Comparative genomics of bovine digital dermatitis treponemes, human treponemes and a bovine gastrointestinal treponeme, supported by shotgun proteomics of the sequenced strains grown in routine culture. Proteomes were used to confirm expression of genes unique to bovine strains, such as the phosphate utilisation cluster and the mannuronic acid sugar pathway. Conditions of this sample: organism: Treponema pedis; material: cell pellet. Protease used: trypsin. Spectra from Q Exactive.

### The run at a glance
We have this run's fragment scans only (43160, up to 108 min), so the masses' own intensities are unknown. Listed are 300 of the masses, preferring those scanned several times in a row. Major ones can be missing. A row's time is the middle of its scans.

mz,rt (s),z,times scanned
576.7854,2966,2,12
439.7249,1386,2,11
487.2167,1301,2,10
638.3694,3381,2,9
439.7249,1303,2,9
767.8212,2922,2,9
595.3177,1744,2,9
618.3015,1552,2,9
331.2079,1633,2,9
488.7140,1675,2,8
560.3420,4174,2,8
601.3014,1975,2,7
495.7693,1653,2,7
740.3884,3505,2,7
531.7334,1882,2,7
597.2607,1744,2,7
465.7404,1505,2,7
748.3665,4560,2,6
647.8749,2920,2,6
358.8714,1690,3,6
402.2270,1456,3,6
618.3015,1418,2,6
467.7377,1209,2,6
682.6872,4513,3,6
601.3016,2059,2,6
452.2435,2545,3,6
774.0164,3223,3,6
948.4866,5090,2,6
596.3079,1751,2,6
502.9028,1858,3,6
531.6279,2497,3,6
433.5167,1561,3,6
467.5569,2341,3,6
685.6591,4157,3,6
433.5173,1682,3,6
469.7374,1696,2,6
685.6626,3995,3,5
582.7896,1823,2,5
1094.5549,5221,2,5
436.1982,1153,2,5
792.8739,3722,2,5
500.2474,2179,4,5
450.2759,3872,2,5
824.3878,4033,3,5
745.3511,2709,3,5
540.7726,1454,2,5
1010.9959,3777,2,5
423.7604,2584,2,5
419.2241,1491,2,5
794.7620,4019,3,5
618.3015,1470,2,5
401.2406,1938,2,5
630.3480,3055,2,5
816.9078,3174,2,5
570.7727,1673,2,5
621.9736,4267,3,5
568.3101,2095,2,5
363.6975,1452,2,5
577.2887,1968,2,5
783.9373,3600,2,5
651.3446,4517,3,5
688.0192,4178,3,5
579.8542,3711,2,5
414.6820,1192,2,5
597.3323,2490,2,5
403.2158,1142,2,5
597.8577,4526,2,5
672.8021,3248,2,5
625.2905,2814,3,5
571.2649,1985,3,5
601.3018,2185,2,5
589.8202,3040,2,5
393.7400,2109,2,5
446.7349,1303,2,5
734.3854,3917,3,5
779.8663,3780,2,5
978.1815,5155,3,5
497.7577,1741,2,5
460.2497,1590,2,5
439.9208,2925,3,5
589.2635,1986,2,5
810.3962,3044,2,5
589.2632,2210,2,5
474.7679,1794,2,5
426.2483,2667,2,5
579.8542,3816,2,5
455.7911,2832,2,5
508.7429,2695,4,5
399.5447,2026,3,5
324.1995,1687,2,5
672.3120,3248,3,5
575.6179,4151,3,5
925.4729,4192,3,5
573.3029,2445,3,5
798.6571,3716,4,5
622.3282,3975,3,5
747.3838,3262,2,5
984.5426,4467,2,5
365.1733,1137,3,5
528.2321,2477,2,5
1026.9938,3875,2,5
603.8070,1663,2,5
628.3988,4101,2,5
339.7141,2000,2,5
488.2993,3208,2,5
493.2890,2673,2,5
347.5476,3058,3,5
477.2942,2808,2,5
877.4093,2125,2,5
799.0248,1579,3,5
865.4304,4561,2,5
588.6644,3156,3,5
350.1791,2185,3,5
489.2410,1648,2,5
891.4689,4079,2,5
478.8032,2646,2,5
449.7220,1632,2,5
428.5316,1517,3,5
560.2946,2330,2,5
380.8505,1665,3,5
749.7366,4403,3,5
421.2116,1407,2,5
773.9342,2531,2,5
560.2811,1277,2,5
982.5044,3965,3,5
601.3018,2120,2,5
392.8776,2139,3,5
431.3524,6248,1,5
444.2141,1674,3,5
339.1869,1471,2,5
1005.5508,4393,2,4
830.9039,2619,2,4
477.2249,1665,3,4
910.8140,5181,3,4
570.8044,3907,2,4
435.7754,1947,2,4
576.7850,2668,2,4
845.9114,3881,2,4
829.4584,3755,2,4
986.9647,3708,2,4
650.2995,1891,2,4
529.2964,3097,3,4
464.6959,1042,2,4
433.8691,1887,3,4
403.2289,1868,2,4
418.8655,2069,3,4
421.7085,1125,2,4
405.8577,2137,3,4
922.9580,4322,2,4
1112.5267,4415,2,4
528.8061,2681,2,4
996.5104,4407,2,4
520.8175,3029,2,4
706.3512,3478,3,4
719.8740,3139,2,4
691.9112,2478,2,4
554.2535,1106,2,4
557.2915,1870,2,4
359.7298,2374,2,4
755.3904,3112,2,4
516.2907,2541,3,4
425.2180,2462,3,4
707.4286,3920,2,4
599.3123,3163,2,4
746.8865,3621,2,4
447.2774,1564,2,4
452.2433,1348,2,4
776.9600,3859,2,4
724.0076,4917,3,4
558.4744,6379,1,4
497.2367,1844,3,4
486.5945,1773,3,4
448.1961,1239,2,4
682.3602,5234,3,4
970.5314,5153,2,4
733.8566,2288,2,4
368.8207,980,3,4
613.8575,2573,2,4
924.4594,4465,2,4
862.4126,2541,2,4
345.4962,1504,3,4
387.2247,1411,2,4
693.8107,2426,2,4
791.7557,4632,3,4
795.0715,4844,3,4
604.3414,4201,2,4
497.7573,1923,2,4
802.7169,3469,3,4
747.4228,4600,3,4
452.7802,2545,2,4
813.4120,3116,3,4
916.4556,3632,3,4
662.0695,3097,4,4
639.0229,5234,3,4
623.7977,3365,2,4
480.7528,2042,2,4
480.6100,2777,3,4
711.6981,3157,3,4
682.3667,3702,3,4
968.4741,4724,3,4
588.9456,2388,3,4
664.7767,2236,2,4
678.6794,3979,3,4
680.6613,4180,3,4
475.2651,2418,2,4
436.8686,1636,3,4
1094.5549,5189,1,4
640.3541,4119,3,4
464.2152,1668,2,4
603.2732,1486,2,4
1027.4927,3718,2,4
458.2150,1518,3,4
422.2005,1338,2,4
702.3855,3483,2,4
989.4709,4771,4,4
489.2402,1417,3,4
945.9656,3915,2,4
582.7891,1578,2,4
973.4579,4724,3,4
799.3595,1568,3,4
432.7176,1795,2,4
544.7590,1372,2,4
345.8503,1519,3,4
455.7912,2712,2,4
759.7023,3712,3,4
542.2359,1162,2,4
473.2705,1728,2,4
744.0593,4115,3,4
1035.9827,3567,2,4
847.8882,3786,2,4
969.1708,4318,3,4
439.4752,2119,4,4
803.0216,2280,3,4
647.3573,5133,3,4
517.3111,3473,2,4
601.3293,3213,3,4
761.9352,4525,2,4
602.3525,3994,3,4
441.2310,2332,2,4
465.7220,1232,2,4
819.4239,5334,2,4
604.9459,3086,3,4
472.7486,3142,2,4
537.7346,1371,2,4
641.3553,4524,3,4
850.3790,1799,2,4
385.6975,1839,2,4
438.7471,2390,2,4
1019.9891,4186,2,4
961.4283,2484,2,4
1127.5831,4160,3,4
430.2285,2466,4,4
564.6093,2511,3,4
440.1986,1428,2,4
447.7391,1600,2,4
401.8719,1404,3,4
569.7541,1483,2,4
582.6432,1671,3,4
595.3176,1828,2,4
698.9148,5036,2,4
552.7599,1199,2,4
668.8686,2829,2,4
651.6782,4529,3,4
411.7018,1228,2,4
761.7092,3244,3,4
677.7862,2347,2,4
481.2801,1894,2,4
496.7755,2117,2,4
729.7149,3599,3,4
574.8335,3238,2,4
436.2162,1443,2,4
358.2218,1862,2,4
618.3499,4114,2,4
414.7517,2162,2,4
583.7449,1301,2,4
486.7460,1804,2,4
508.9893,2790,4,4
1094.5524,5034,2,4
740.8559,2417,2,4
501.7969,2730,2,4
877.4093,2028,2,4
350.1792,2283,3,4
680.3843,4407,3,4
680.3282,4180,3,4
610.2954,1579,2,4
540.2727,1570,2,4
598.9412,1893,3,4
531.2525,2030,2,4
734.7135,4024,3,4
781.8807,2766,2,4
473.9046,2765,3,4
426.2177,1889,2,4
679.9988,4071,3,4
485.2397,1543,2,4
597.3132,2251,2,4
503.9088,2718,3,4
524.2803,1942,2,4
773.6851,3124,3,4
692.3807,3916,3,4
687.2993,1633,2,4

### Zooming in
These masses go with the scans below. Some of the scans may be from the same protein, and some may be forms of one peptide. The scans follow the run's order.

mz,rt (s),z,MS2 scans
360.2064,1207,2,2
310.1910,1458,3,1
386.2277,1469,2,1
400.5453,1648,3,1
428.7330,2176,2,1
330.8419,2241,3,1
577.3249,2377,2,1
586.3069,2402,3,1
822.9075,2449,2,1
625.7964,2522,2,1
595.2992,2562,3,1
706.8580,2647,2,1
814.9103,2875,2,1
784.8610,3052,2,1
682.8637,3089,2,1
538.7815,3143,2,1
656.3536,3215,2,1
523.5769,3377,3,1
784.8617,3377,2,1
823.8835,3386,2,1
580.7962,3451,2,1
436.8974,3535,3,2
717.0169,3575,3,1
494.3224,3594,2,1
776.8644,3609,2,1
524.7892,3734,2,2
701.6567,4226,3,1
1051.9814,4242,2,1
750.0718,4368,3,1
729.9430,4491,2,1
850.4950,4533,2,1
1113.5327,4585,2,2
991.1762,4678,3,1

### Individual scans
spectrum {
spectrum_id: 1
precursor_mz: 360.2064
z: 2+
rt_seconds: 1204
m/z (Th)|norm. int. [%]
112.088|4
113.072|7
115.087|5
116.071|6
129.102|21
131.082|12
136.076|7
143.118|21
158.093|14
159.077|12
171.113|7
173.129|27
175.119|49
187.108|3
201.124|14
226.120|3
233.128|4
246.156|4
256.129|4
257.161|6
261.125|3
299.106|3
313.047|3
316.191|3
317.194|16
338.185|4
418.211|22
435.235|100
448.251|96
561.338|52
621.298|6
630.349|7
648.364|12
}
Marked peaks: 175.119: y1 | 448.251: y4 | 561.338: y5 | 648.364: y6 | 159.077: b2 | 158.093: y1-NH3 | 257.161: y2-NH3 | 131.082: a2 | 173.129: int SL-CO | 187.108: int SV | 201.124: int SL | 112.088: imm R-NH3
Sequences that fit:
- ASLSSVR	more likely than not, 80%
Protein: Long-chain-fatty-acid--CoA ligase (TPE_2471, S5ZWY0, Treponema pedis), if the peptide is right

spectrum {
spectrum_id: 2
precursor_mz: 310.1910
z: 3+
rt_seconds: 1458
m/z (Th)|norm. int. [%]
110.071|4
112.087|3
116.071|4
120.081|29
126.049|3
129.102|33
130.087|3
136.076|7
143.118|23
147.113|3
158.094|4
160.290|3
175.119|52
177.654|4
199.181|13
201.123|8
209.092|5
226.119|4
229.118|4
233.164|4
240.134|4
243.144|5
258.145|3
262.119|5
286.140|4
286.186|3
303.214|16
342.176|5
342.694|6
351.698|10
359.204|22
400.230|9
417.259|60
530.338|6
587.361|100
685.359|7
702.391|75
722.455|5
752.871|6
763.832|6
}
Marked peaks: 175.119: y1 | 303.214: y2 | 417.259: y3 | 530.338: y4 | 587.361: y5 | 702.391: y6 | 351.698: y6++ | 158.094: y1-NH3 | 286.186: y2-NH3 | 400.230: y3-NH3 | 685.359: y6-NH3 | 342.694: y6-H2O++ | 199.181: a2 | 201.123: int ID-CO | 229.118: int ID | 243.144: int NK | 286.140: int IDG | 112.087: imm R-NH3
Sequences that fit:
- IIDGINKR	almost certain, 99%
Protein: Long-chain-fatty-acid--CoA ligase (TPE_2471, S5ZWY0, Treponema pedis)

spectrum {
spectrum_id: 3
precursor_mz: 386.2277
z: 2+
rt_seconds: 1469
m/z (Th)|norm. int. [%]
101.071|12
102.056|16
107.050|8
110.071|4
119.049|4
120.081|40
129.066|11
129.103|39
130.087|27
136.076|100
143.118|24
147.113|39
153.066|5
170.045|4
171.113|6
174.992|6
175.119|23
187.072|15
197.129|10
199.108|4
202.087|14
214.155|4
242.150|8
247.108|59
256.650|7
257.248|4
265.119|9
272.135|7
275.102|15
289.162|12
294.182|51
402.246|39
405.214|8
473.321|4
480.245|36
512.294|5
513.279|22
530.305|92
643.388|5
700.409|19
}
Marked peaks: 175.119: y1 | 289.162: y2 | 402.246: y3 | 530.305: y4 | 643.388: y5 | 700.409: y6 | 129.066: b2 | 242.150: b3 | 272.135: y2-NH3 | 512.294: y4-H2O | 513.279: y4-NH3 | 101.071: a2 | 214.155: a3
Sequences that fit:
- AGIQLNR	almost certain, 99%
Protein: a variant or close relative of Large ribosomal subunit protein bL20 (rplT, A0A0B7H092, Treponema phagedenis)

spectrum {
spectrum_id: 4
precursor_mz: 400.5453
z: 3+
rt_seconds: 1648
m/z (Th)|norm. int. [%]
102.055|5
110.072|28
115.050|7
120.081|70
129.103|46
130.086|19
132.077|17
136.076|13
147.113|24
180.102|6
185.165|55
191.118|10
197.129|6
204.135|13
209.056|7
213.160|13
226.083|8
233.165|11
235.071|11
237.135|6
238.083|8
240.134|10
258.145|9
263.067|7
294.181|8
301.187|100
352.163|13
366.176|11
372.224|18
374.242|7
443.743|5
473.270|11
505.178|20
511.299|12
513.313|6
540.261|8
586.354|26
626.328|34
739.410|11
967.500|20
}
Marked peaks: 147.113: y1 | 374.242: y3 | 511.299: y4 | 626.328: y5 | 739.410: y6 | 443.743: y7++ | 129.103: y1-H2O | 130.086: y1-NH3 | 258.145: y2-NH3 | 226.083: b2-NH3 | 352.163: int DHV | 366.176: int IDH | 110.072: imm H | 120.081: imm F
Sequences that fit:
- NQAFIDHVQK	almost certain, 99%
Protein: Galactoside ABC transporter permease (TPE_2605, S5ZQZ4, Treponema pedis)
Apparently also in the isolation window: VIITAPGK, charge 2, m/z 399.76; its peaks: 204.135: y2 | 213.160: b2 | 301.187: y3 | 372.224: y4 | 473.270: y5 | 586.354: y6

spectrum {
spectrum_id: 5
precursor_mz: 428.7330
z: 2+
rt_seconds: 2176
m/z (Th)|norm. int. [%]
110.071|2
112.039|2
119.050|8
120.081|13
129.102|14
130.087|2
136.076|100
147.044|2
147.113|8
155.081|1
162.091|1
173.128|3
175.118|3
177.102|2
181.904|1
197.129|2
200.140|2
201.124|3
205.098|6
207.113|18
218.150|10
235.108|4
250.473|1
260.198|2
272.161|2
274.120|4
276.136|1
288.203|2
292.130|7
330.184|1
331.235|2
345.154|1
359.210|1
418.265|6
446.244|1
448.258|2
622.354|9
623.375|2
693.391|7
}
Marked peaks: 147.113: y1 | 218.150: y2 | 331.235: y3 | 418.265: y4 | 622.354: y6 | 693.391: y7 | 235.108: b2 | 292.130: b3 | 129.102: y1-H2O | 130.087: y1-NH3 | 200.140: y2-H2O | 201.124: y2-NH3 | 274.120: b3-H2O | 207.113: a2 | 177.102: int GF-CO | 205.098: int GF | 272.161: int SLA | 276.136: int AGF | 120.081: imm F | 136.076: imm Y
Sequences that fit:
- YAGFSLAK	almost certain, 99%
Protein: tRNA synthetase, class II (TPE_0416, S5ZK22, Treponema pedis)

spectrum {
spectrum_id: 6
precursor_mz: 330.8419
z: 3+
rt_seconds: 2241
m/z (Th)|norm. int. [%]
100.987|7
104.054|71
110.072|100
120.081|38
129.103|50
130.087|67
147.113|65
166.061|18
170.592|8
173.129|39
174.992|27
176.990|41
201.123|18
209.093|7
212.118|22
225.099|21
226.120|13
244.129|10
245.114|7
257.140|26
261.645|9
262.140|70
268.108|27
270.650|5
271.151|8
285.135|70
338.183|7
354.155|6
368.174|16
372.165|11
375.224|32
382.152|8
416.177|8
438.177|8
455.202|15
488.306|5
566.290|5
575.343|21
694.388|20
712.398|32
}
Marked peaks: 147.113: y1 | 262.140: y2 | 375.224: y3 | 488.306: y4 | 575.343: y5 | 712.398: y6 | 416.177: b3 | 129.103: y1-H2O | 130.087: y1-NH3 | 244.129: y2-H2O | 245.114: y2-NH3 | 694.388: y6-H2O | 173.129: int SI-CO | 201.123: int SI | 225.099: int HS | 257.140: int FH-CO | 285.135: int FH | 338.183: int HSI | 354.155: int FHS-H2O | 372.165: int FHS | 104.054: imm M | 110.072: imm H | 120.081: imm F
Sequences that fit:
- MFHSILDK	almost certain, 99%
Protein: Long-chain-fatty-acid--CoA ligase (TPE_2471, S5ZWY0, Treponema pedis)

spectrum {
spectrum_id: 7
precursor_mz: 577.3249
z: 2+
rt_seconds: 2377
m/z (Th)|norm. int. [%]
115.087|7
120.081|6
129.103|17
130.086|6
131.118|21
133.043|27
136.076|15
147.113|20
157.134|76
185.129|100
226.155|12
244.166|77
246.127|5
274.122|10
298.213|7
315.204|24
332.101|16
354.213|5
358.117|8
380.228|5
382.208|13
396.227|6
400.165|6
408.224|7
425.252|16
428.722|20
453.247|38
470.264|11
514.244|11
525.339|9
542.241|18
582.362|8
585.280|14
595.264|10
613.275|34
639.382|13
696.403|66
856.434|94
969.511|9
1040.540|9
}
Marked peaks: 147.113: y1 | 244.166: y2 | 315.204: y3 | 525.339: y5 | 582.362: y6 | 639.382: y7 | 696.403: y8 | 856.434: y9 | 428.722: y9++ | 969.511: y10 | 185.129: b2 | 298.213: b3 | 129.103: y1-H2O | 130.086: y1-NH3 | 226.155: y2-H2O | 157.134: a2 | 246.127: int IC[Carbamidomethyl]-CO | 274.122: int IC[Carbamidomethyl] | 332.101: int C[Carbamidomethyl]GGG | 133.043: imm C(cam)
Sequences that fit:
- IAIC[Carbamidomethyl]GGGPLAPK	almost certain, 99%
Protein: Long-chain-fatty-acid--CoA ligase (TPE_2471, S5ZWY0, Treponema pedis)

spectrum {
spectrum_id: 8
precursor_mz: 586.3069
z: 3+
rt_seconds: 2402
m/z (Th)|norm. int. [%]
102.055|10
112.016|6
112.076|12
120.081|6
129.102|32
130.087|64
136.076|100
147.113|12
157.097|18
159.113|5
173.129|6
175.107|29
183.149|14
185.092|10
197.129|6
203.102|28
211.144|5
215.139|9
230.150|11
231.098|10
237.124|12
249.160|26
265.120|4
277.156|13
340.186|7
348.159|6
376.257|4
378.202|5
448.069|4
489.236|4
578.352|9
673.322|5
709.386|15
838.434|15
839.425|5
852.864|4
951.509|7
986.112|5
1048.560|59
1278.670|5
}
Marked peaks: 147.113: y1 | 376.257: y3 | 578.352: y5 | 709.386: y6 | 838.434: y7 | 951.509: y8 | 1048.560: y9 | 1278.670: y11 | 203.102: b2 | 129.102: y1-H2O | 130.087: y1-NH3 | 230.150: y4-H2O++ | 185.092: b2-H2O | 348.159: b3-H2O | 175.107: a2 | 183.149: int PL-CO | 197.129: int LT-H2O | 211.144: int PL | 215.139: int LT | 231.098: int TE | 237.124: int TY-CO | 249.160: int YL-CO | 265.120: int TY | 277.156: int YL | 340.186: int EPL | 378.202: int TYL | 673.322: int PLEMTT | 102.055: imm E | 136.076: imm Y
Sequences that fit:
- TTYLTEPLEMTTTKK	almost certain, 99%
Protein: Long-chain-fatty-acid--CoA ligase (TPE_2471, S5ZWY0, Treponema pedis)

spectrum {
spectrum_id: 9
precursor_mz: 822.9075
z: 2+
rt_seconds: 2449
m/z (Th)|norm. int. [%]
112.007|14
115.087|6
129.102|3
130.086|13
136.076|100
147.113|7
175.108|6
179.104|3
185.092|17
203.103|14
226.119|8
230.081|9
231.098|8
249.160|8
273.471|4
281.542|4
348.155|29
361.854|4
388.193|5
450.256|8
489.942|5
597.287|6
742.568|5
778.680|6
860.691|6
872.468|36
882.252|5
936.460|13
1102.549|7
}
Relative to scan 8, this peptide measures about 112.10 Da lighter. Recurring here: scan 8's b2 and y1. Moved by the same mass: scan 8's y6 to 597.287 (y5 here), y9 to 936.460 (y8 here).
Marked peaks: 147.113: y1 | 450.256: y4 | 597.287: y5 | 936.460: y8 | 203.103: b2 | 129.102: y1-H2O | 130.086: y1-NH3 | 872.468: y8-CH4SO | 185.092: b2-H2O | 348.155: b3-H2O | 175.108: a2 | 231.098: int TE | 136.076: imm Y
Sequences that fit:
- TTYLTEPLEM[Oxidation]TTTK	highly likely, 90%
Protein: Long-chain-fatty-acid--CoA ligase (TPE_2471, S5ZWY0, Treponema pedis)

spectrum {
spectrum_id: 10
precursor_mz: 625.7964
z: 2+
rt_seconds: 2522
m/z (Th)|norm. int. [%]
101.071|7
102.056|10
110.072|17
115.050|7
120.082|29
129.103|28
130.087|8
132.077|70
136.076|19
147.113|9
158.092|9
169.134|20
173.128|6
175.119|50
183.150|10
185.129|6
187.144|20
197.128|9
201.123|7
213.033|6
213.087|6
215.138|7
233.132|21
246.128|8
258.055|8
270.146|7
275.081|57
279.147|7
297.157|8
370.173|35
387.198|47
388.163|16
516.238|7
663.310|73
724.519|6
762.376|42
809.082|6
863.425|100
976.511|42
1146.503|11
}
Marked peaks: 175.119: y1 | 387.198: y3 | 516.238: y4 | 663.310: y5 | 762.376: y6 | 863.425: y7 | 976.511: y8 | 275.081: b2 | 388.163: b3 | 158.092: y1-NH3 | 370.173: y3-NH3 | 258.055: b2-NH3 | 173.128: int TV-CO | 187.144: int LT-CO | 197.128: int LT-H2O | 201.123: int TV | 213.087: int PD | 215.138: int LT | 102.056: imm E | 120.082: imm F
Sequences that fit:
- NC[Carbamidomethyl]LTVFEPDR	almost certain, 99%
Protein: Long-chain-fatty-acid--CoA ligase (TPE_2471, S5ZWY0, Treponema pedis)

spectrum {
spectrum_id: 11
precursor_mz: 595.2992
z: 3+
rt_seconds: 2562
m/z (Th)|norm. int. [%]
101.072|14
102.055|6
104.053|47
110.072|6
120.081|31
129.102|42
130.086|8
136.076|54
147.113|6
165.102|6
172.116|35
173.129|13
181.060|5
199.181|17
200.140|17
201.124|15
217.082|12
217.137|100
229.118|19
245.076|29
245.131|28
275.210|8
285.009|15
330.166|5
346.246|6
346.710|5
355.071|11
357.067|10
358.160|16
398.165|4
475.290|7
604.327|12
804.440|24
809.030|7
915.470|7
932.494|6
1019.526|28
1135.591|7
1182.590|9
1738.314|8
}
Marked peaks: 147.113: y1 | 275.210: y2 | 346.246: y3 | 475.290: y4 | 604.327: y5 | 804.440: y7 | 932.494: y8 | 1019.526: y9 | 1182.590: y10 | 245.131: b2 | 129.102: y1-H2O | 130.086: y1-NH3 | 915.470: y8-NH3 | 217.137: a2 | 173.129: int SI-CO | 200.140: int AK | 201.124: int SI | 217.082: int DE-CO | 229.118: int ID | 245.076: int DE | 330.166: int SIE | 358.160: int IDE | 101.072: imm Q | 102.055: imm E | 104.053: imm M | 136.076: imm Y
Sequences that fit:
- MLIDEYSQSIEEAKK	almost certain, 99%
Protein: Galactoside ABC transporter permease (TPE_2605, S5ZQZ4, Treponema pedis)

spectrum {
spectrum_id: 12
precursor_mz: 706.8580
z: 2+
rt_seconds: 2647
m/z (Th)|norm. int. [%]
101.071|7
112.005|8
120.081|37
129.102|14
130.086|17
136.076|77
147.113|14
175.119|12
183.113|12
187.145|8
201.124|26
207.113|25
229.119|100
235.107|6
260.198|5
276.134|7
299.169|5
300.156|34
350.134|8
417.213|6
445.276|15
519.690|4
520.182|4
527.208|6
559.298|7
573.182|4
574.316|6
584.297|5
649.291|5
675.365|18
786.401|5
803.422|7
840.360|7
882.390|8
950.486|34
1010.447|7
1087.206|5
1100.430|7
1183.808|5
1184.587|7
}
Marked peaks: 147.113: y1 | 260.198: y2 | 445.276: y4 | 574.316: y5 | 675.365: y6 | 803.422: y7 | 950.486: y8 | 1184.587: y10 | 229.119: b2 | 300.156: b3 | 129.102: y1-H2O | 130.086: y1-NH3 | 786.401: y7-NH3 | 584.297: y10-NH3++ | 201.124: a2 | 207.113: int AY-CO | 235.107: int AY | 276.134: int FQ | 299.169: int NAL | 350.134: int DAY | 101.071: imm Q | 120.081: imm F | 136.076: imm Y
Sequences that fit:
- IDAYFQTENALK	almost certain, 99%
Protein: tRNA synthetase, class II (TPE_0416, S5ZK22, Treponema pedis)

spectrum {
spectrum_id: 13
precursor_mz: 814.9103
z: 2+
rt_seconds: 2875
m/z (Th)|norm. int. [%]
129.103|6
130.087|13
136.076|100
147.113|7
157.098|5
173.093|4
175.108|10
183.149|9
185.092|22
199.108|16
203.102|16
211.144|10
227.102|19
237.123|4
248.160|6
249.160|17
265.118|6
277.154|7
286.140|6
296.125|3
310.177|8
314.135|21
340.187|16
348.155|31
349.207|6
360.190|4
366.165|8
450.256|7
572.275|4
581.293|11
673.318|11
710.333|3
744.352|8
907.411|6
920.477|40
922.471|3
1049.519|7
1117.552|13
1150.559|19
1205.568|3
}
Relative to scan 9, the neutral mass is about 15.99 Da lighter. The peaks in common include scan 9's b2, y1 and y4. Moved by the same mass: that scan's y5 to 581.293, y8 to 920.477.
Marked peaks: 147.113: y1 | 248.160: y2 | 349.207: y3 | 450.256: y4 | 581.293: y5 | 710.333: y6 | 920.477: y8 | 1049.519: y9 | 1150.559: y10 | 203.102: b2 | 366.165: b3 | 129.103: y1-H2O | 130.087: y1-NH3 | 185.092: b2-H2O | 348.155: b3-H2O | 175.108: a2 | 183.149: int PL-CO | 199.108: int EP-CO | 211.144: int PL | 227.102: int EP | 237.123: int TY-CO | 249.160: int YL-CO | 265.118: int TY | 277.154: int YL | 340.187: int EPL | 572.275: int PLEMT | 673.318: int PLEMTT | 136.076: imm Y
Sequences that fit:
- TTYLTEPLEMTTTK	almost certain, 99%
Protein: Long-chain-fatty-acid--CoA ligase (TPE_2471, S5ZWY0, Treponema pedis)

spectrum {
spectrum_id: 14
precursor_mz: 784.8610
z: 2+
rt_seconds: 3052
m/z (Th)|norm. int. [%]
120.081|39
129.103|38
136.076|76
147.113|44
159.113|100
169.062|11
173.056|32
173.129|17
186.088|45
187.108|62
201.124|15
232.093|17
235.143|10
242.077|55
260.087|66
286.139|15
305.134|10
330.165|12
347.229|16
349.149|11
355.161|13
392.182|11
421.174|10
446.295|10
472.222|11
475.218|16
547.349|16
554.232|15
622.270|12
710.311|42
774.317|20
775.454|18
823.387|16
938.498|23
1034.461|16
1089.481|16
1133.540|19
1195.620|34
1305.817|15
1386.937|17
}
Marked peaks: 147.113: y1 | 554.232: y4 | 774.317: y6 | 1034.461: y8 | 187.108: b2 | 129.103: y1-H2O | 1133.540: y9-CH4SO | 355.161: b4-NH3 | 159.113: a2 | 349.149: int GQY | 120.081: imm F | 136.076: imm Y
Sequences that fit:
- SVGQYFIGYM[Oxidation]EMK	about even, 45%
- SVGQYFIGYMEM[Oxidation]K	about even, 40%
These differ only in where the modification sits.
Protein: Long-chain-fatty-acid--CoA ligase (TPE_2471, S5ZWY0, Treponema pedis)

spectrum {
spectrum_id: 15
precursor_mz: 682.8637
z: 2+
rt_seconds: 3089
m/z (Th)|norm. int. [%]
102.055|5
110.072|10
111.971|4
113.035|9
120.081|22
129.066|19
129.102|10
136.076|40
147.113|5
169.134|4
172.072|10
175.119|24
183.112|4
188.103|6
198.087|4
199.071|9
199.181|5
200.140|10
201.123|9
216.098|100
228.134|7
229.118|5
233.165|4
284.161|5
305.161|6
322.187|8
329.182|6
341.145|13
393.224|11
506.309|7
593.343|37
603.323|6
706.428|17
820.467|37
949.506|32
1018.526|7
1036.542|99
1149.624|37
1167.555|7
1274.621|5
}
Marked peaks: 175.119: y1 | 322.187: y2 | 393.224: y3 | 506.309: y4 | 593.343: y5 | 706.428: y6 | 820.467: y7 | 949.506: y8 | 1036.542: y9 | 1149.624: y10 | 216.098: b2 | 329.182: b3 | 305.161: y2-NH3 | 1018.526: y9-H2O | 198.087: b2-H2O | 199.071: b2-NH3 | 188.103: a2 | 183.112: int LS-H2O | 200.140: int NL-CO | 201.123: int LS | 228.134: int NL | 102.055: imm E | 120.081: imm F
Sequences that fit:
- TNLSENLSLAFR	almost certain, 99%
Protein: Galactoside ABC transporter permease (TPE_2605, S5ZQZ4, Treponema pedis)

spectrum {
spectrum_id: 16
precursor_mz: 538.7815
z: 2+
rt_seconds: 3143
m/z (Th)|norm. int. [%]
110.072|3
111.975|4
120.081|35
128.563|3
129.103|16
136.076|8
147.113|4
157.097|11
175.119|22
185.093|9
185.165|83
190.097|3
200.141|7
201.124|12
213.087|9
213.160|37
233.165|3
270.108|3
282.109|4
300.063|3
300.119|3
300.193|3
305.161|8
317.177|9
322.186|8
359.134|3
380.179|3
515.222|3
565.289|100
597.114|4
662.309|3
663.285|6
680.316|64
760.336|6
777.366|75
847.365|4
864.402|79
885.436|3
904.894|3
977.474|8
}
Marked peaks: 175.119: y1 | 322.186: y2 | 565.289: y4 | 680.316: y5 | 777.366: y6 | 864.402: y7 | 213.160: b2 | 300.193: b3 | 305.161: y2-NH3 | 662.309: y5-H2O | 663.285: y5-NH3 | 760.336: y6-NH3 | 380.179: y6-H2O++ | 185.165: a2 | 157.097: int SP-CO | 185.093: int SP | 201.124: int LS | 213.087: int PD | 270.108: int PDG | 282.109: int SPD-H2O | 300.119: int SPD | 359.134: int DGW | 120.081: imm F
Sequences that fit:
- VLSPDGWFR	almost certain, 99%
Protein: Long-chain-fatty-acid--CoA ligase (TPE_2471, S5ZWY0, Treponema pedis)

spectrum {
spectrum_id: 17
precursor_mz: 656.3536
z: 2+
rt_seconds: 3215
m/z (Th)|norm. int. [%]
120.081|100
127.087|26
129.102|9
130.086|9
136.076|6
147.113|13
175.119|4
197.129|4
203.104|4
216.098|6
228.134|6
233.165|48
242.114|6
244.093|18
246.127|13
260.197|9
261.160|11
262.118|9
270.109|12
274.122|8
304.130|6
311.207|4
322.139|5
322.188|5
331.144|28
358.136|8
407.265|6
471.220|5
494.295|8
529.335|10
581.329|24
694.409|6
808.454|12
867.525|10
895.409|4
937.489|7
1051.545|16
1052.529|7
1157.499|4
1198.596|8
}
Marked peaks: 147.113: y1 | 260.197: y2 | 407.265: y3 | 494.295: y4 | 581.329: y5 | 694.409: y6 | 808.454: y7 | 937.489: y8 | 1051.545: y9 | 1198.596: y10 | 261.160: b2 | 129.102: y1-H2O | 130.086: y1-NH3 | 233.165: a2 | 216.098: int NE-CO | 228.134: int NI | 244.093: int NE | 262.118: int FN | 304.130: int SSF-H2O | 322.139: int SSF | 358.136: int NEN | 471.220: int NENI | 120.081: imm F
Sequences that fit:
- IFNENISSFIK	almost certain, 99%
Protein: Galactoside ABC transporter permease (TPE_2605, S5ZQZ4, Treponema pedis)

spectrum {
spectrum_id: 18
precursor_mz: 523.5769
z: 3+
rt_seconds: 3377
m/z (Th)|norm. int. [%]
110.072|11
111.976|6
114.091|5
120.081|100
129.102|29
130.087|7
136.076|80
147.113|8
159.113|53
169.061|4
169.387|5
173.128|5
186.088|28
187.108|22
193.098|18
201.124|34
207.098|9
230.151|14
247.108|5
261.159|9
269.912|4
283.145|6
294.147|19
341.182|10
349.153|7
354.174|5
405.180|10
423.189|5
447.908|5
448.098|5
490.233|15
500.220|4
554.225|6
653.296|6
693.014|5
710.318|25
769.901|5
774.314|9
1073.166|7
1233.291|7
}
Marked peaks: 147.113: y1 | 294.147: y2 | 423.189: y3 | 554.225: y4 | 774.314: y6 | 187.108: b2 | 129.102: y1-H2O | 130.087: y1-NH3 | 230.151: y2-CH4SO | 405.180: y3-H2O | 490.233: y4-CH4SO | 653.296: y5-CH4SO | 710.318: y6-CH4SO | 354.174: b4-H2O | 159.113: a2 | 186.088: int GQ | 261.159: int FI | 120.081: imm F | 136.076: imm Y
Sequences that fit:
- SVGQYFIGYMEM[Oxidation]K	almost certain, 99%
Protein: Long-chain-fatty-acid--CoA ligase (TPE_2471, S5ZWY0, Treponema pedis)

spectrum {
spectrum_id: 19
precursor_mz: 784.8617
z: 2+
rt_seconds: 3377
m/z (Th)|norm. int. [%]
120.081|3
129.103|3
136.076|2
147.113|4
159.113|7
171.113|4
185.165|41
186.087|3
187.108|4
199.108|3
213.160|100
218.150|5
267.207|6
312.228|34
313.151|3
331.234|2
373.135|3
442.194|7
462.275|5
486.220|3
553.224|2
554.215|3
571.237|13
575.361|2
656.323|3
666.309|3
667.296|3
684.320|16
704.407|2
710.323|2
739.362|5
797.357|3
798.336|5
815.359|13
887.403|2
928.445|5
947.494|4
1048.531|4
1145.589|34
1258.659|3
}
Marked peaks: 147.113: y1 | 887.403: y7 | 187.108: b2 | 129.103: y1-H2O | 159.113: a2 | 120.081: imm F | 136.076: imm Y
Sequences that fit:
- SVGQYFIGYM[Oxidation]EMK	about even, 45%
- SVGQYFIGYMEM[Oxidation]K	about even, 45%
These differ only in where the modification sits.
Protein: Long-chain-fatty-acid--CoA ligase (TPE_2471, S5ZWY0, Treponema pedis)
Apparently also in the isolation window: VLVIPTNEELMIAK, charge 2, m/z 785.45; its peaks: 213.160: b2 | 218.150: y2 | 312.228: b3 | 331.234: y3 | 462.275: y4 | 575.361: y5 | 1048.531: y9 | 1145.589: y10

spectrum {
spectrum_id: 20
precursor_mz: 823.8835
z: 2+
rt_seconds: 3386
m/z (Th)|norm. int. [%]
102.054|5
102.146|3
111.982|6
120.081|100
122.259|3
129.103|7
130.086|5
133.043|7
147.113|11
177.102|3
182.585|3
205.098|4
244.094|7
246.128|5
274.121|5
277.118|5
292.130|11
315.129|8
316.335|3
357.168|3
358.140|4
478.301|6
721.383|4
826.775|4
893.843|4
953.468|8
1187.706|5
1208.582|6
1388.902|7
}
Marked peaks: 147.113: y1 | 478.301: y4 | 721.383: y6 | 953.468: y8 | 292.130: b3 | 129.103: y1-H2O | 130.086: y1-NH3 | 1208.582: y10-H2O | 274.121: b3-H2O | 177.102: int GF-CO | 205.098: int GF | 244.094: int NE | 277.118: int FE | 315.129: int NEA | 102.054: imm E | 120.081: imm F | 133.043: imm C(cam)
Sequences that fit:
- SGFEC[Carbamidomethyl]LTMNEAFIK	highly likely, 90%
Protein: tRNA synthetase, class II (TPE_0416, S5ZK22, Treponema pedis)

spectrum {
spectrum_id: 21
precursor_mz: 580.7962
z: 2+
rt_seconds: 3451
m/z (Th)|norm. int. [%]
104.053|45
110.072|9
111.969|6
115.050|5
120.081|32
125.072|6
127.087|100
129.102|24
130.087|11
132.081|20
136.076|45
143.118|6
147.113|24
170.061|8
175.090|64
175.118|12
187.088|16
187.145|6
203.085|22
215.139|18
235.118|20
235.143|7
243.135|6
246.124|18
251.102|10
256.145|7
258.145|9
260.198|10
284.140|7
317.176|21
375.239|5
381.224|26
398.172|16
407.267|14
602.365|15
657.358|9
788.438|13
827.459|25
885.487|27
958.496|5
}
Marked peaks: 147.113: y1 | 260.198: y2 | 407.267: y3 | 657.358: y5 | 827.459: y7 | 958.496: y8 | 203.085: b2 | 129.102: y1-H2O | 130.087: y1-NH3 | 175.090: a2 | 251.102: int SY | 258.145: int GIS | 398.172: int SYF | 104.053: imm M | 120.081: imm F | 136.076: imm Y
Sequences that fit:
- AMMGISYFIK	almost certain, 99%
Protein: Long-chain-fatty-acid--CoA ligase (TPE_2471, S5ZWY0, Treponema pedis)

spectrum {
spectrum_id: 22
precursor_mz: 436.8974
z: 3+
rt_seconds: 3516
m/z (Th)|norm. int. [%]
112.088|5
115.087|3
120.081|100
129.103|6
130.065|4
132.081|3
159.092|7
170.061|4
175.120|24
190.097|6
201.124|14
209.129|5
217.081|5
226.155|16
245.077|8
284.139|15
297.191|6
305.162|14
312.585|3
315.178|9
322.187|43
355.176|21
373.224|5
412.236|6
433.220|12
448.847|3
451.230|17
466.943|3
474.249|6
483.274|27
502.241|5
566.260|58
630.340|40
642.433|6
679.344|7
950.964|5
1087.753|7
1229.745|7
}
Marked peaks: 175.120: y1 | 322.187: y2 | 451.230: y3 | 566.260: y4 | 679.344: y5 | 226.155: b2 | 412.236: b3 | 483.274: b4 | 630.340: b5 | 305.162: y2-NH3 | 433.220: y3-H2O | 209.129: b2-NH3 | 217.081: int DE-CO | 245.077: int DE | 284.139: int PW | 355.176: int PWA | 112.088: imm R-NH3 | 120.081: imm F | 159.092: imm W
Sequences that fit:
- KPWAFLDEFR	almost certain, 99%
Protein: Long-chain-fatty-acid--CoA ligase (TPE_2471, S5ZWY0, Treponema pedis)

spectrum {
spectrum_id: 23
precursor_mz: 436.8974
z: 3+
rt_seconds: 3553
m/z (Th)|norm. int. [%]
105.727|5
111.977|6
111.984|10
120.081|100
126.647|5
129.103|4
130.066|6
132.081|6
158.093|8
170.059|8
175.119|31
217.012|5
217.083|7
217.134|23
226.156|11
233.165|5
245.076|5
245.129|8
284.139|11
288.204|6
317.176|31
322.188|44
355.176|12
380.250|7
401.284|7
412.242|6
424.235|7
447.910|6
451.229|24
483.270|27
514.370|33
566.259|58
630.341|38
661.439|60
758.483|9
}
Same precursor as scan 22. The peaks in common include that scan's b2, b4, b5, y1, y2, y3 and y4.
Marked peaks: 175.119: y1 | 322.188: y2 | 451.229: y3 | 566.259: y4 | 226.156: b2 | 483.270: b4 | 630.341: b5 | 158.093: y1-NH3 | 217.083: int DE-CO | 245.076: int DE | 284.139: int PW | 355.176: int PWA | 120.081: imm F
Sequences that fit:
- KPWAFLDEFR	almost certain, 99%
Protein: Long-chain-fatty-acid--CoA ligase (TPE_2471, S5ZWY0, Treponema pedis)

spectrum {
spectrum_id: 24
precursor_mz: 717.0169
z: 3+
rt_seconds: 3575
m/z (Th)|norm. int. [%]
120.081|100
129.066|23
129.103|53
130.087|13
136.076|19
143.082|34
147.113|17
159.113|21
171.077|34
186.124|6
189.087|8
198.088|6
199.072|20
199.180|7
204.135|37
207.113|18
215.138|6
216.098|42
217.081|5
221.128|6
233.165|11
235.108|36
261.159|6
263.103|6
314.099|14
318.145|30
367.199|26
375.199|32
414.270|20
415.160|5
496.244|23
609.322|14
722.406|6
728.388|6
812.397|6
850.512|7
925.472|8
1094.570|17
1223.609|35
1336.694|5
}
Marked peaks: 147.113: y1 | 204.135: y2 | 367.199: y3 | 496.244: y4 | 609.322: y5 | 722.406: y6 | 850.512: y7 | 1094.570: y9 | 1223.609: y10 | 1336.694: y11 | 216.098: b2 | 129.103: y1-H2O | 130.087: y1-NH3 | 186.124: y2-H2O | 198.088: b2-H2O | 199.072: b2-NH3 | 314.099: b3-NH3 | 171.077: int TS-H2O | 189.087: int TS | 207.113: int SF-CO | 217.081: int TD | 233.165: int FI-CO | 235.108: int SF | 261.159: int FI | 263.103: int DF | 120.081: imm F | 136.076: imm Y
Sequences that fit:
- NTDFTSFIEDEKIIEYGK	almost certain, 99%
Protein: Galactoside ABC transporter permease (TPE_2605, S5ZQZ4, Treponema pedis)

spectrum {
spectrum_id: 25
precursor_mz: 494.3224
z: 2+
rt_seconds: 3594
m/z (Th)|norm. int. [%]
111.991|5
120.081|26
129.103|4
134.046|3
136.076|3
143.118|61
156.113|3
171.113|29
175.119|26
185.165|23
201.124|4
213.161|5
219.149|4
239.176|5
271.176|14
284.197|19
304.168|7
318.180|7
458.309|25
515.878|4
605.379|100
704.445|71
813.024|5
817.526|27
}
Marked peaks: 175.119: y1 | 458.309: y4 | 605.379: y5 | 704.445: y6 | 817.526: y7 | 171.113: b2 | 284.197: b3 | 271.176: y2-NH3 | 143.118: a2 | 185.165: int IV-CO | 213.161: int IV | 304.168: int VFG | 318.180: int FGI | 120.081: imm F
Sequences that fit:
- GIIVFGIIR	almost certain, 99%
Protein: Long-chain-fatty-acid--CoA ligase (TPE_2471, S5ZWY0, Treponema pedis)

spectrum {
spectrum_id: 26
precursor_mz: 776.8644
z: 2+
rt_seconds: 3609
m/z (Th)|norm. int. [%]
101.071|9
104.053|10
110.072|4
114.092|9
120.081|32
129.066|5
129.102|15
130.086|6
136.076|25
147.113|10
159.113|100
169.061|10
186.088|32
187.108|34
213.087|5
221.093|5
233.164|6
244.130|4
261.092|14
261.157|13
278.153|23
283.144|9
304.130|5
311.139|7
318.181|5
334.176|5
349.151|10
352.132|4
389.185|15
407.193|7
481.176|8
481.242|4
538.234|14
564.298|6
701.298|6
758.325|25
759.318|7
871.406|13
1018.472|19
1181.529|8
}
Relative to scan 18, the neutral mass is about 15.99 Da lighter. The peaks in common include that scan's b2 and y1. Moved by the same mass: scan 18's y2 to 278.153, y3 to 407.193, y4 to 538.234, y6 to 758.325.
Marked peaks: 147.113: y1 | 278.153: y2 | 407.193: y3 | 538.234: y4 | 701.298: y5 | 758.325: y6 | 871.406: y7 | 1018.472: y8 | 1181.529: y9 | 187.108: b2 | 244.130: b3 | 129.102: y1-H2O | 130.086: y1-NH3 | 389.185: y3-H2O | 159.113: a2 | 186.088: int GQ | 221.093: int GY | 261.092: int ME | 283.144: int YF-CO | 311.139: int YF | 318.181: int FIG | 334.176: int IGY | 349.151: int GQY | 352.132: int GYM | 481.176: int GYME | 481.242: int YFIG | 101.071: imm Q | 104.053: imm M | 120.081: imm F | 136.076: imm Y
Sequences that fit:
- SVGQYFIGYMEMK	almost certain, 99%
Protein: Long-chain-fatty-acid--CoA ligase (TPE_2471, S5ZWY0, Treponema pedis)

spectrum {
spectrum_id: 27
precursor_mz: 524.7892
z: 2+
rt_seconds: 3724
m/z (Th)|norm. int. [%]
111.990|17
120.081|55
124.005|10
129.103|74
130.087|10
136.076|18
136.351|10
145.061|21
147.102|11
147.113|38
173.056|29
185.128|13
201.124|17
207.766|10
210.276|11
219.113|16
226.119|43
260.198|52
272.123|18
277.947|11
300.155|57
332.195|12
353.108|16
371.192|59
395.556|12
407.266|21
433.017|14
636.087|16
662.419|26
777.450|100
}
Marked peaks: 147.113: y1 | 260.198: y2 | 407.266: y3 | 662.419: y6 | 777.450: y7 | 173.056: b2 | 272.123: b3 | 129.103: y1-H2O | 130.087: y1-NH3 | 145.061: a2 | 185.128: int AL | 219.113: int AF | 300.155: int DAL | 332.195: int LAF | 371.192: int DALA | 120.081: imm F
Sequences that fit:
- DGVDALAFLK	almost certain, 99%
Protein: Galactoside ABC transporter permease (TPE_2605, S5ZQZ4, Treponema pedis)

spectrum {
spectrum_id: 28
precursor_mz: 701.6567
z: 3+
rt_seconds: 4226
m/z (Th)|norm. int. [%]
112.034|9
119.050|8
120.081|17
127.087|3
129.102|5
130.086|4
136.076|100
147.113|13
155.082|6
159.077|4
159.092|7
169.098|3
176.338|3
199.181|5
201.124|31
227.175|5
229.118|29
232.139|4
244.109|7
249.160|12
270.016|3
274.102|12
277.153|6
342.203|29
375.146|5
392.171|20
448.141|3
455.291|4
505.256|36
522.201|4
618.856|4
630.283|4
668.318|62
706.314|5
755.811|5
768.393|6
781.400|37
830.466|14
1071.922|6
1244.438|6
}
Marked peaks: 232.139: y2 | 392.171: y3 | 505.256: y4 | 668.318: y5 | 781.400: y6 | 159.077: b2 | 274.102: b3 | 630.283: b6 | 375.146: y3-NH3 | 201.124: int DL-CO | 229.118: int DL | 244.109: int GW | 249.160: int YL-CO | 277.153: int YL | 136.076: imm Y | 159.092: imm W
Sequences that fit:
- TGDLGWLDDEGYLYLC[Carbamidomethyl]GR	highly likely, 90%
Protein: Long-chain-fatty-acid--CoA ligase (TPE_2471, S5ZWY0, Treponema pedis)

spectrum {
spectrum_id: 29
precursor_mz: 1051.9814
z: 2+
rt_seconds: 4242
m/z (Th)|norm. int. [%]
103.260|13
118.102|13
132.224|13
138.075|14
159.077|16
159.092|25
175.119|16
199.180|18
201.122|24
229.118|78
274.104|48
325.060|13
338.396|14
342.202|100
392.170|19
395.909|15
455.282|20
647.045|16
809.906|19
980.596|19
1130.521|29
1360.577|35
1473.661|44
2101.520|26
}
Same neutral mass as scan 28, at another charge and at about the same time. Shared peaks include scan 28's b2, b3 and y3.
Marked peaks: 175.119: y1 | 392.170: y3 | 1130.521: y9 | 1360.577: y11 | 1473.661: y12 | 159.077: b2 | 274.104: b3 | 159.092: imm W
Sequences that fit:
- TGDLGWLDDEGYLYLC[Carbamidomethyl]GR	highly likely, 90%
Protein: Long-chain-fatty-acid--CoA ligase (TPE_2471, S5ZWY0, Treponema pedis)

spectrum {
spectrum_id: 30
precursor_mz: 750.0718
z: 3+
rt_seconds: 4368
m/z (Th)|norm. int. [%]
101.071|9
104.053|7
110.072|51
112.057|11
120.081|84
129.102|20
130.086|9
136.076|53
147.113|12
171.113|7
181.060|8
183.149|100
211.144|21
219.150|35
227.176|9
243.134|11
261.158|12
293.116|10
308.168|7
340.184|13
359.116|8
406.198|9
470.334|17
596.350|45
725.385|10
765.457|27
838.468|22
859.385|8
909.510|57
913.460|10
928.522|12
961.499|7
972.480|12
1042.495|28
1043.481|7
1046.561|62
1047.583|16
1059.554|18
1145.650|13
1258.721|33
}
Marked peaks: 596.350: y5 | 725.385: y6 | 838.468: y7 | 909.510: y8 | 1046.561: y9 | 1145.650: y10 | 1258.721: y11 | 359.116: b3 | 859.385: b7-H2O | 972.480: b8-H2O | 101.071: a1 | 183.149: int LP-CO | 211.144: int LP | 227.176: int LI | 243.134: int EL | 308.168: int VHA | 340.184: int IEP | 110.072: imm H | 136.076: imm Y
Sequences that fit:
- QDDLYELILVHAIEPNLPR	highly likely, 90%
Protein: tRNA synthetase, class II (TPE_0416, S5ZK22, Treponema pedis)

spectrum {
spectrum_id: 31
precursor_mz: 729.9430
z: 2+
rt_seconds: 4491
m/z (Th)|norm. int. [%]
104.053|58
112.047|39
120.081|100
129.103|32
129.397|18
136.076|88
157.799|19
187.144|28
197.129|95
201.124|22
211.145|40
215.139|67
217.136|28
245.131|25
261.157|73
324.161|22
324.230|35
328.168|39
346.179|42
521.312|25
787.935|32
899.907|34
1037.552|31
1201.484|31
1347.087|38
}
Marked peaks: 261.157: y2 | 521.312: y4 | 215.139: b2 | 346.179: b3 | 129.103: y1-H2O | 197.129: b2-H2O | 328.168: b3-H2O | 187.144: a2 | 211.145: int PL | 217.136: int ML-CO | 245.131: int ML | 324.230: int PLL | 104.053: imm M | 120.081: imm F
Sequences that fit:
- ITMLLGVPLLFNK	highly likely, 90%
Protein: Long-chain-fatty-acid--CoA ligase (TPE_2471, S5ZWY0, Treponema pedis)

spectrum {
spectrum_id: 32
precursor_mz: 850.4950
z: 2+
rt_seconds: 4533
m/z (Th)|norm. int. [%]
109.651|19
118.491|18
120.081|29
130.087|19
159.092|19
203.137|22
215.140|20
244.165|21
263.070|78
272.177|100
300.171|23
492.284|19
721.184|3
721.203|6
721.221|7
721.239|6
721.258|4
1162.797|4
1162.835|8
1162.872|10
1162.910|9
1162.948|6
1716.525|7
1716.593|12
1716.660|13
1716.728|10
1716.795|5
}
Marked peaks: 244.165: y2 | 492.284: y4 | 300.171: b2 | 130.087: y1-NH3 | 272.177: a2 | 215.140: int IT | 120.081: imm F | 159.092: imm W
Sequences that fit:
- WILGVINGELITFPK	about even, 60%
Protein: Galactoside ABC transporter permease (TPE_2605, S5ZQZ4, Treponema pedis), if the peptide is right

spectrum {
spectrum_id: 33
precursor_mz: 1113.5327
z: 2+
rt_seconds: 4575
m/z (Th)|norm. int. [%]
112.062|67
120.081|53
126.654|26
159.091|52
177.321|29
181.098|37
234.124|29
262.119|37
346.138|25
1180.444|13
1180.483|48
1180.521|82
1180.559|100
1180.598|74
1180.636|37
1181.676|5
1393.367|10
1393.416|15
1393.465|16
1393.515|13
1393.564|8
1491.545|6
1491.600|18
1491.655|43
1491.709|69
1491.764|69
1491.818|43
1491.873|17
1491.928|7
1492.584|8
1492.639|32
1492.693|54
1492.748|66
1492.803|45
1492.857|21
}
Marked peaks: 1180.559: y10 | 1491.764: y13 | 262.119: b2 | 346.138: b3-NH3 | 234.124: a2 | 120.081: imm F | 159.091: imm W
Sequences that fit:
- NFTGEWPTLPEMFEITASR	about even, 60%
Protein: Long-chain-fatty-acid--CoA ligase (TPE_2471, S5ZWY0, Treponema pedis), if the peptide is right

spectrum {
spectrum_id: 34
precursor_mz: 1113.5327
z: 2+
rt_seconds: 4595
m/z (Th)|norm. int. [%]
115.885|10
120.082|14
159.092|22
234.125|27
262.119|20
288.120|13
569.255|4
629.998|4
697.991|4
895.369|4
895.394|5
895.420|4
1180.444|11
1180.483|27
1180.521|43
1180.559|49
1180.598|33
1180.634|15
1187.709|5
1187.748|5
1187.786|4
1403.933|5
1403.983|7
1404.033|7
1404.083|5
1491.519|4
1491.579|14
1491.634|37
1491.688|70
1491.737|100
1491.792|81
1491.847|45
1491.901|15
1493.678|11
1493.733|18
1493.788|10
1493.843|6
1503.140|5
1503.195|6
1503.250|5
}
Marked peaks: 1180.559: y10 | 1491.737: y13 | 262.119: b2 | 895.420: y15-NH3++ | 234.125: a2 | 288.120: int TGE | 120.082: imm F | 159.092: imm W
Sequences that fit:
- NFTGEWPTLPEMFEITASR	less likely, 35%
Protein: Long-chain-fatty-acid--CoA ligase (TPE_2471, S5ZWY0, Treponema pedis), if the peptide is right

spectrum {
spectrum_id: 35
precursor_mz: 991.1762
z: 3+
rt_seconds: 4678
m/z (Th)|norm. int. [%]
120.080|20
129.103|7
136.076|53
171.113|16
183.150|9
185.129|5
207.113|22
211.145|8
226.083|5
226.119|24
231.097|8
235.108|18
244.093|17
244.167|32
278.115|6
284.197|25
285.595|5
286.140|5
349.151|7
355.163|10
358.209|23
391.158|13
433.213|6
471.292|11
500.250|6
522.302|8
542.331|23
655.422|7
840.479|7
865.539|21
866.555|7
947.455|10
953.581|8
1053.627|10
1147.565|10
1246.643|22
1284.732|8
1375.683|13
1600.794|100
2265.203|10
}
Marked peaks: 244.167: y2 | 358.209: y3 | 471.292: y4 | 542.331: y5 | 655.422: y6 | 865.539: y8 | 1053.627: y10 | 235.108: b2 | 349.151: b3 | 129.103: y1-H2O | 207.113: a2 | 278.115: int GYG | 286.140: int GID | 120.080: imm F | 136.076: imm Y
Sequences that fit:
- AYNEFGIDFIQGYGLTETSPIIALNPK	highly likely, 90%
Protein: Long-chain-fatty-acid--CoA ligase (TPE_2471, S5ZWY0, Treponema pedis)

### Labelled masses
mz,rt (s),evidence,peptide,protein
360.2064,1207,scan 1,ASLSSVR (uncertain),"Long-chain-fatty-acid--CoA ligase (S5ZWY0), if the peptide is right"
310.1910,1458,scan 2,IIDGINKR,Long-chain-fatty-acid--CoA ligase (S5ZWY0)
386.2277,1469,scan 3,AGIQLNR,a variant or close relative of rplT
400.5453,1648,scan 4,NQAFIDHVQK,Galactoside ABC transporter permease (S5ZQZ4)
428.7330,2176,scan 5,YAGFSLAK,"tRNA synthetase, class II (S5ZK22)"
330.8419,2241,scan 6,MFHSILDK,Long-chain-fatty-acid--CoA ligase (S5ZWY0)
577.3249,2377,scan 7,IAIC[Carbamidomethyl]GGGPLAPK,Long-chain-fatty-acid--CoA ligase (S5ZWY0)
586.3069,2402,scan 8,TTYLTEPLEMTTTKK,Long-chain-fatty-acid--CoA ligase (S5ZWY0)
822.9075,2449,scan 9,TTYLTEPLEM[Oxidation]TTTK,Long-chain-fatty-acid--CoA ligase (S5ZWY0)
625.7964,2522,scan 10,NC[Carbamidomethyl]LTVFEPDR,Long-chain-fatty-acid--CoA ligase (S5ZWY0)
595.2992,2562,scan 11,MLIDEYSQSIEEAKK,Galactoside ABC transporter permease (S5ZQZ4)
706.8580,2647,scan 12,IDAYFQTENALK,"tRNA synthetase, class II (S5ZK22)"
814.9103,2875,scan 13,TTYLTEPLEMTTTK,Long-chain-fatty-acid--CoA ligase (S5ZWY0)
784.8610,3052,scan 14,SVGQYFIGYM[Oxidation]EMK (site uncertain),Long-chain-fatty-acid--CoA ligase (S5ZWY0)
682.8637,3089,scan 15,TNLSENLSLAFR,Galactoside ABC transporter permease (S5ZQZ4)
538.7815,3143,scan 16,VLSPDGWFR,Long-chain-fatty-acid--CoA ligase (S5ZWY0)
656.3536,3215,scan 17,IFNENISSFIK,Galactoside ABC transporter permease (S5ZQZ4)
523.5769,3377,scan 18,SVGQYFIGYMEM[Oxidation]K,Long-chain-fatty-acid--CoA ligase (S5ZWY0)
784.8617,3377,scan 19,SVGQYFIGYM[Oxidation]EMK (site uncertain),Long-chain-fatty-acid--CoA ligase (S5ZWY0)
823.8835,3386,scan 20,SGFEC[Carbamidomethyl]LTMNEAFIK,"tRNA synthetase, class II (S5ZK22)"
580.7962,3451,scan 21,AMMGISYFIK,Long-chain-fatty-acid--CoA ligase (S5ZWY0)
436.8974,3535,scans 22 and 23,KPWAFLDEFR,Long-chain-fatty-acid--CoA ligase (S5ZWY0)
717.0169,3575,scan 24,NTDFTSFIEDEKIIEYGK,Galactoside ABC transporter permease (S5ZQZ4)
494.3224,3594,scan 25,GIIVFGIIR,Long-chain-fatty-acid--CoA ligase (S5ZWY0)
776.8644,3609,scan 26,SVGQYFIGYMEMK,Long-chain-fatty-acid--CoA ligase (S5ZWY0)
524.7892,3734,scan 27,DGVDALAFLK,Galactoside ABC transporter permease (S5ZQZ4)
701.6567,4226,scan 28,TGDLGWLDDEGYLYLC[Carbamidomethyl]GR,Long-chain-fatty-acid--CoA ligase (S5ZWY0)
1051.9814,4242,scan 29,TGDLGWLDDEGYLYLC[Carbamidomethyl]GR,Long-chain-fatty-acid--CoA ligase (S5ZWY0)
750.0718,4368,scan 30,QDDLYELILVHAIEPNLPR,"tRNA synthetase, class II (S5ZK22)"
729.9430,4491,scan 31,ITMLLGVPLLFNK,Long-chain-fatty-acid--CoA ligase (S5ZWY0)
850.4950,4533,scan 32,WILGVINGELITFPK (uncertain),"Galactoside ABC transporter permease (S5ZQZ4), if the peptide is right"
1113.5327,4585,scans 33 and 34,NFTGEWPTLPEMFEITASR (uncertain),"Long-chain-fatty-acid--CoA ligase (S5ZWY0), if the peptide is right"
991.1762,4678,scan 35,AYNEFGIDFIQGYGLTETSPIIALNPK,Long-chain-fatty-acid--CoA ligase (S5ZWY0)

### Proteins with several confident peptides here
- Scans 2, 6, 7, 8, 9, 10, 13, 14, 16, 18, 19, 21, 22, 23, 25, 26, 28, 29, 31 and 35: 14 peptides of Long-chain-fatty-acid--CoA ligase (TPE_2471, S5ZWY0, Treponema pedis). These scans cover residues 7-16, 42-51, 271-283, 296-314, 325-332, 340-351, 355-381, 388-400, 433-459, 538-545 and 555-569 of its 575 residues. Scans 1, 33 and 34 may belong here too.
- Scans 4, 11, 15, 17, 24 and 27: 6 peptides of Galactoside ABC transporter permease (TPE_2605, S5ZQZ4, Treponema pedis). These scans cover residues 11-28, 36-45, 64-78, 101-111, 192-201 and 210-221 of its 570 residues. Scan 32 may belong here too.
- Scans 5, 12, 20 and 30: 4 peptides of tRNA synthetase, class II (TPE_0416, S5ZK22, Treponema pedis). These scans cover residues 149-170, 197-215 and 277-288 of its 336 residues.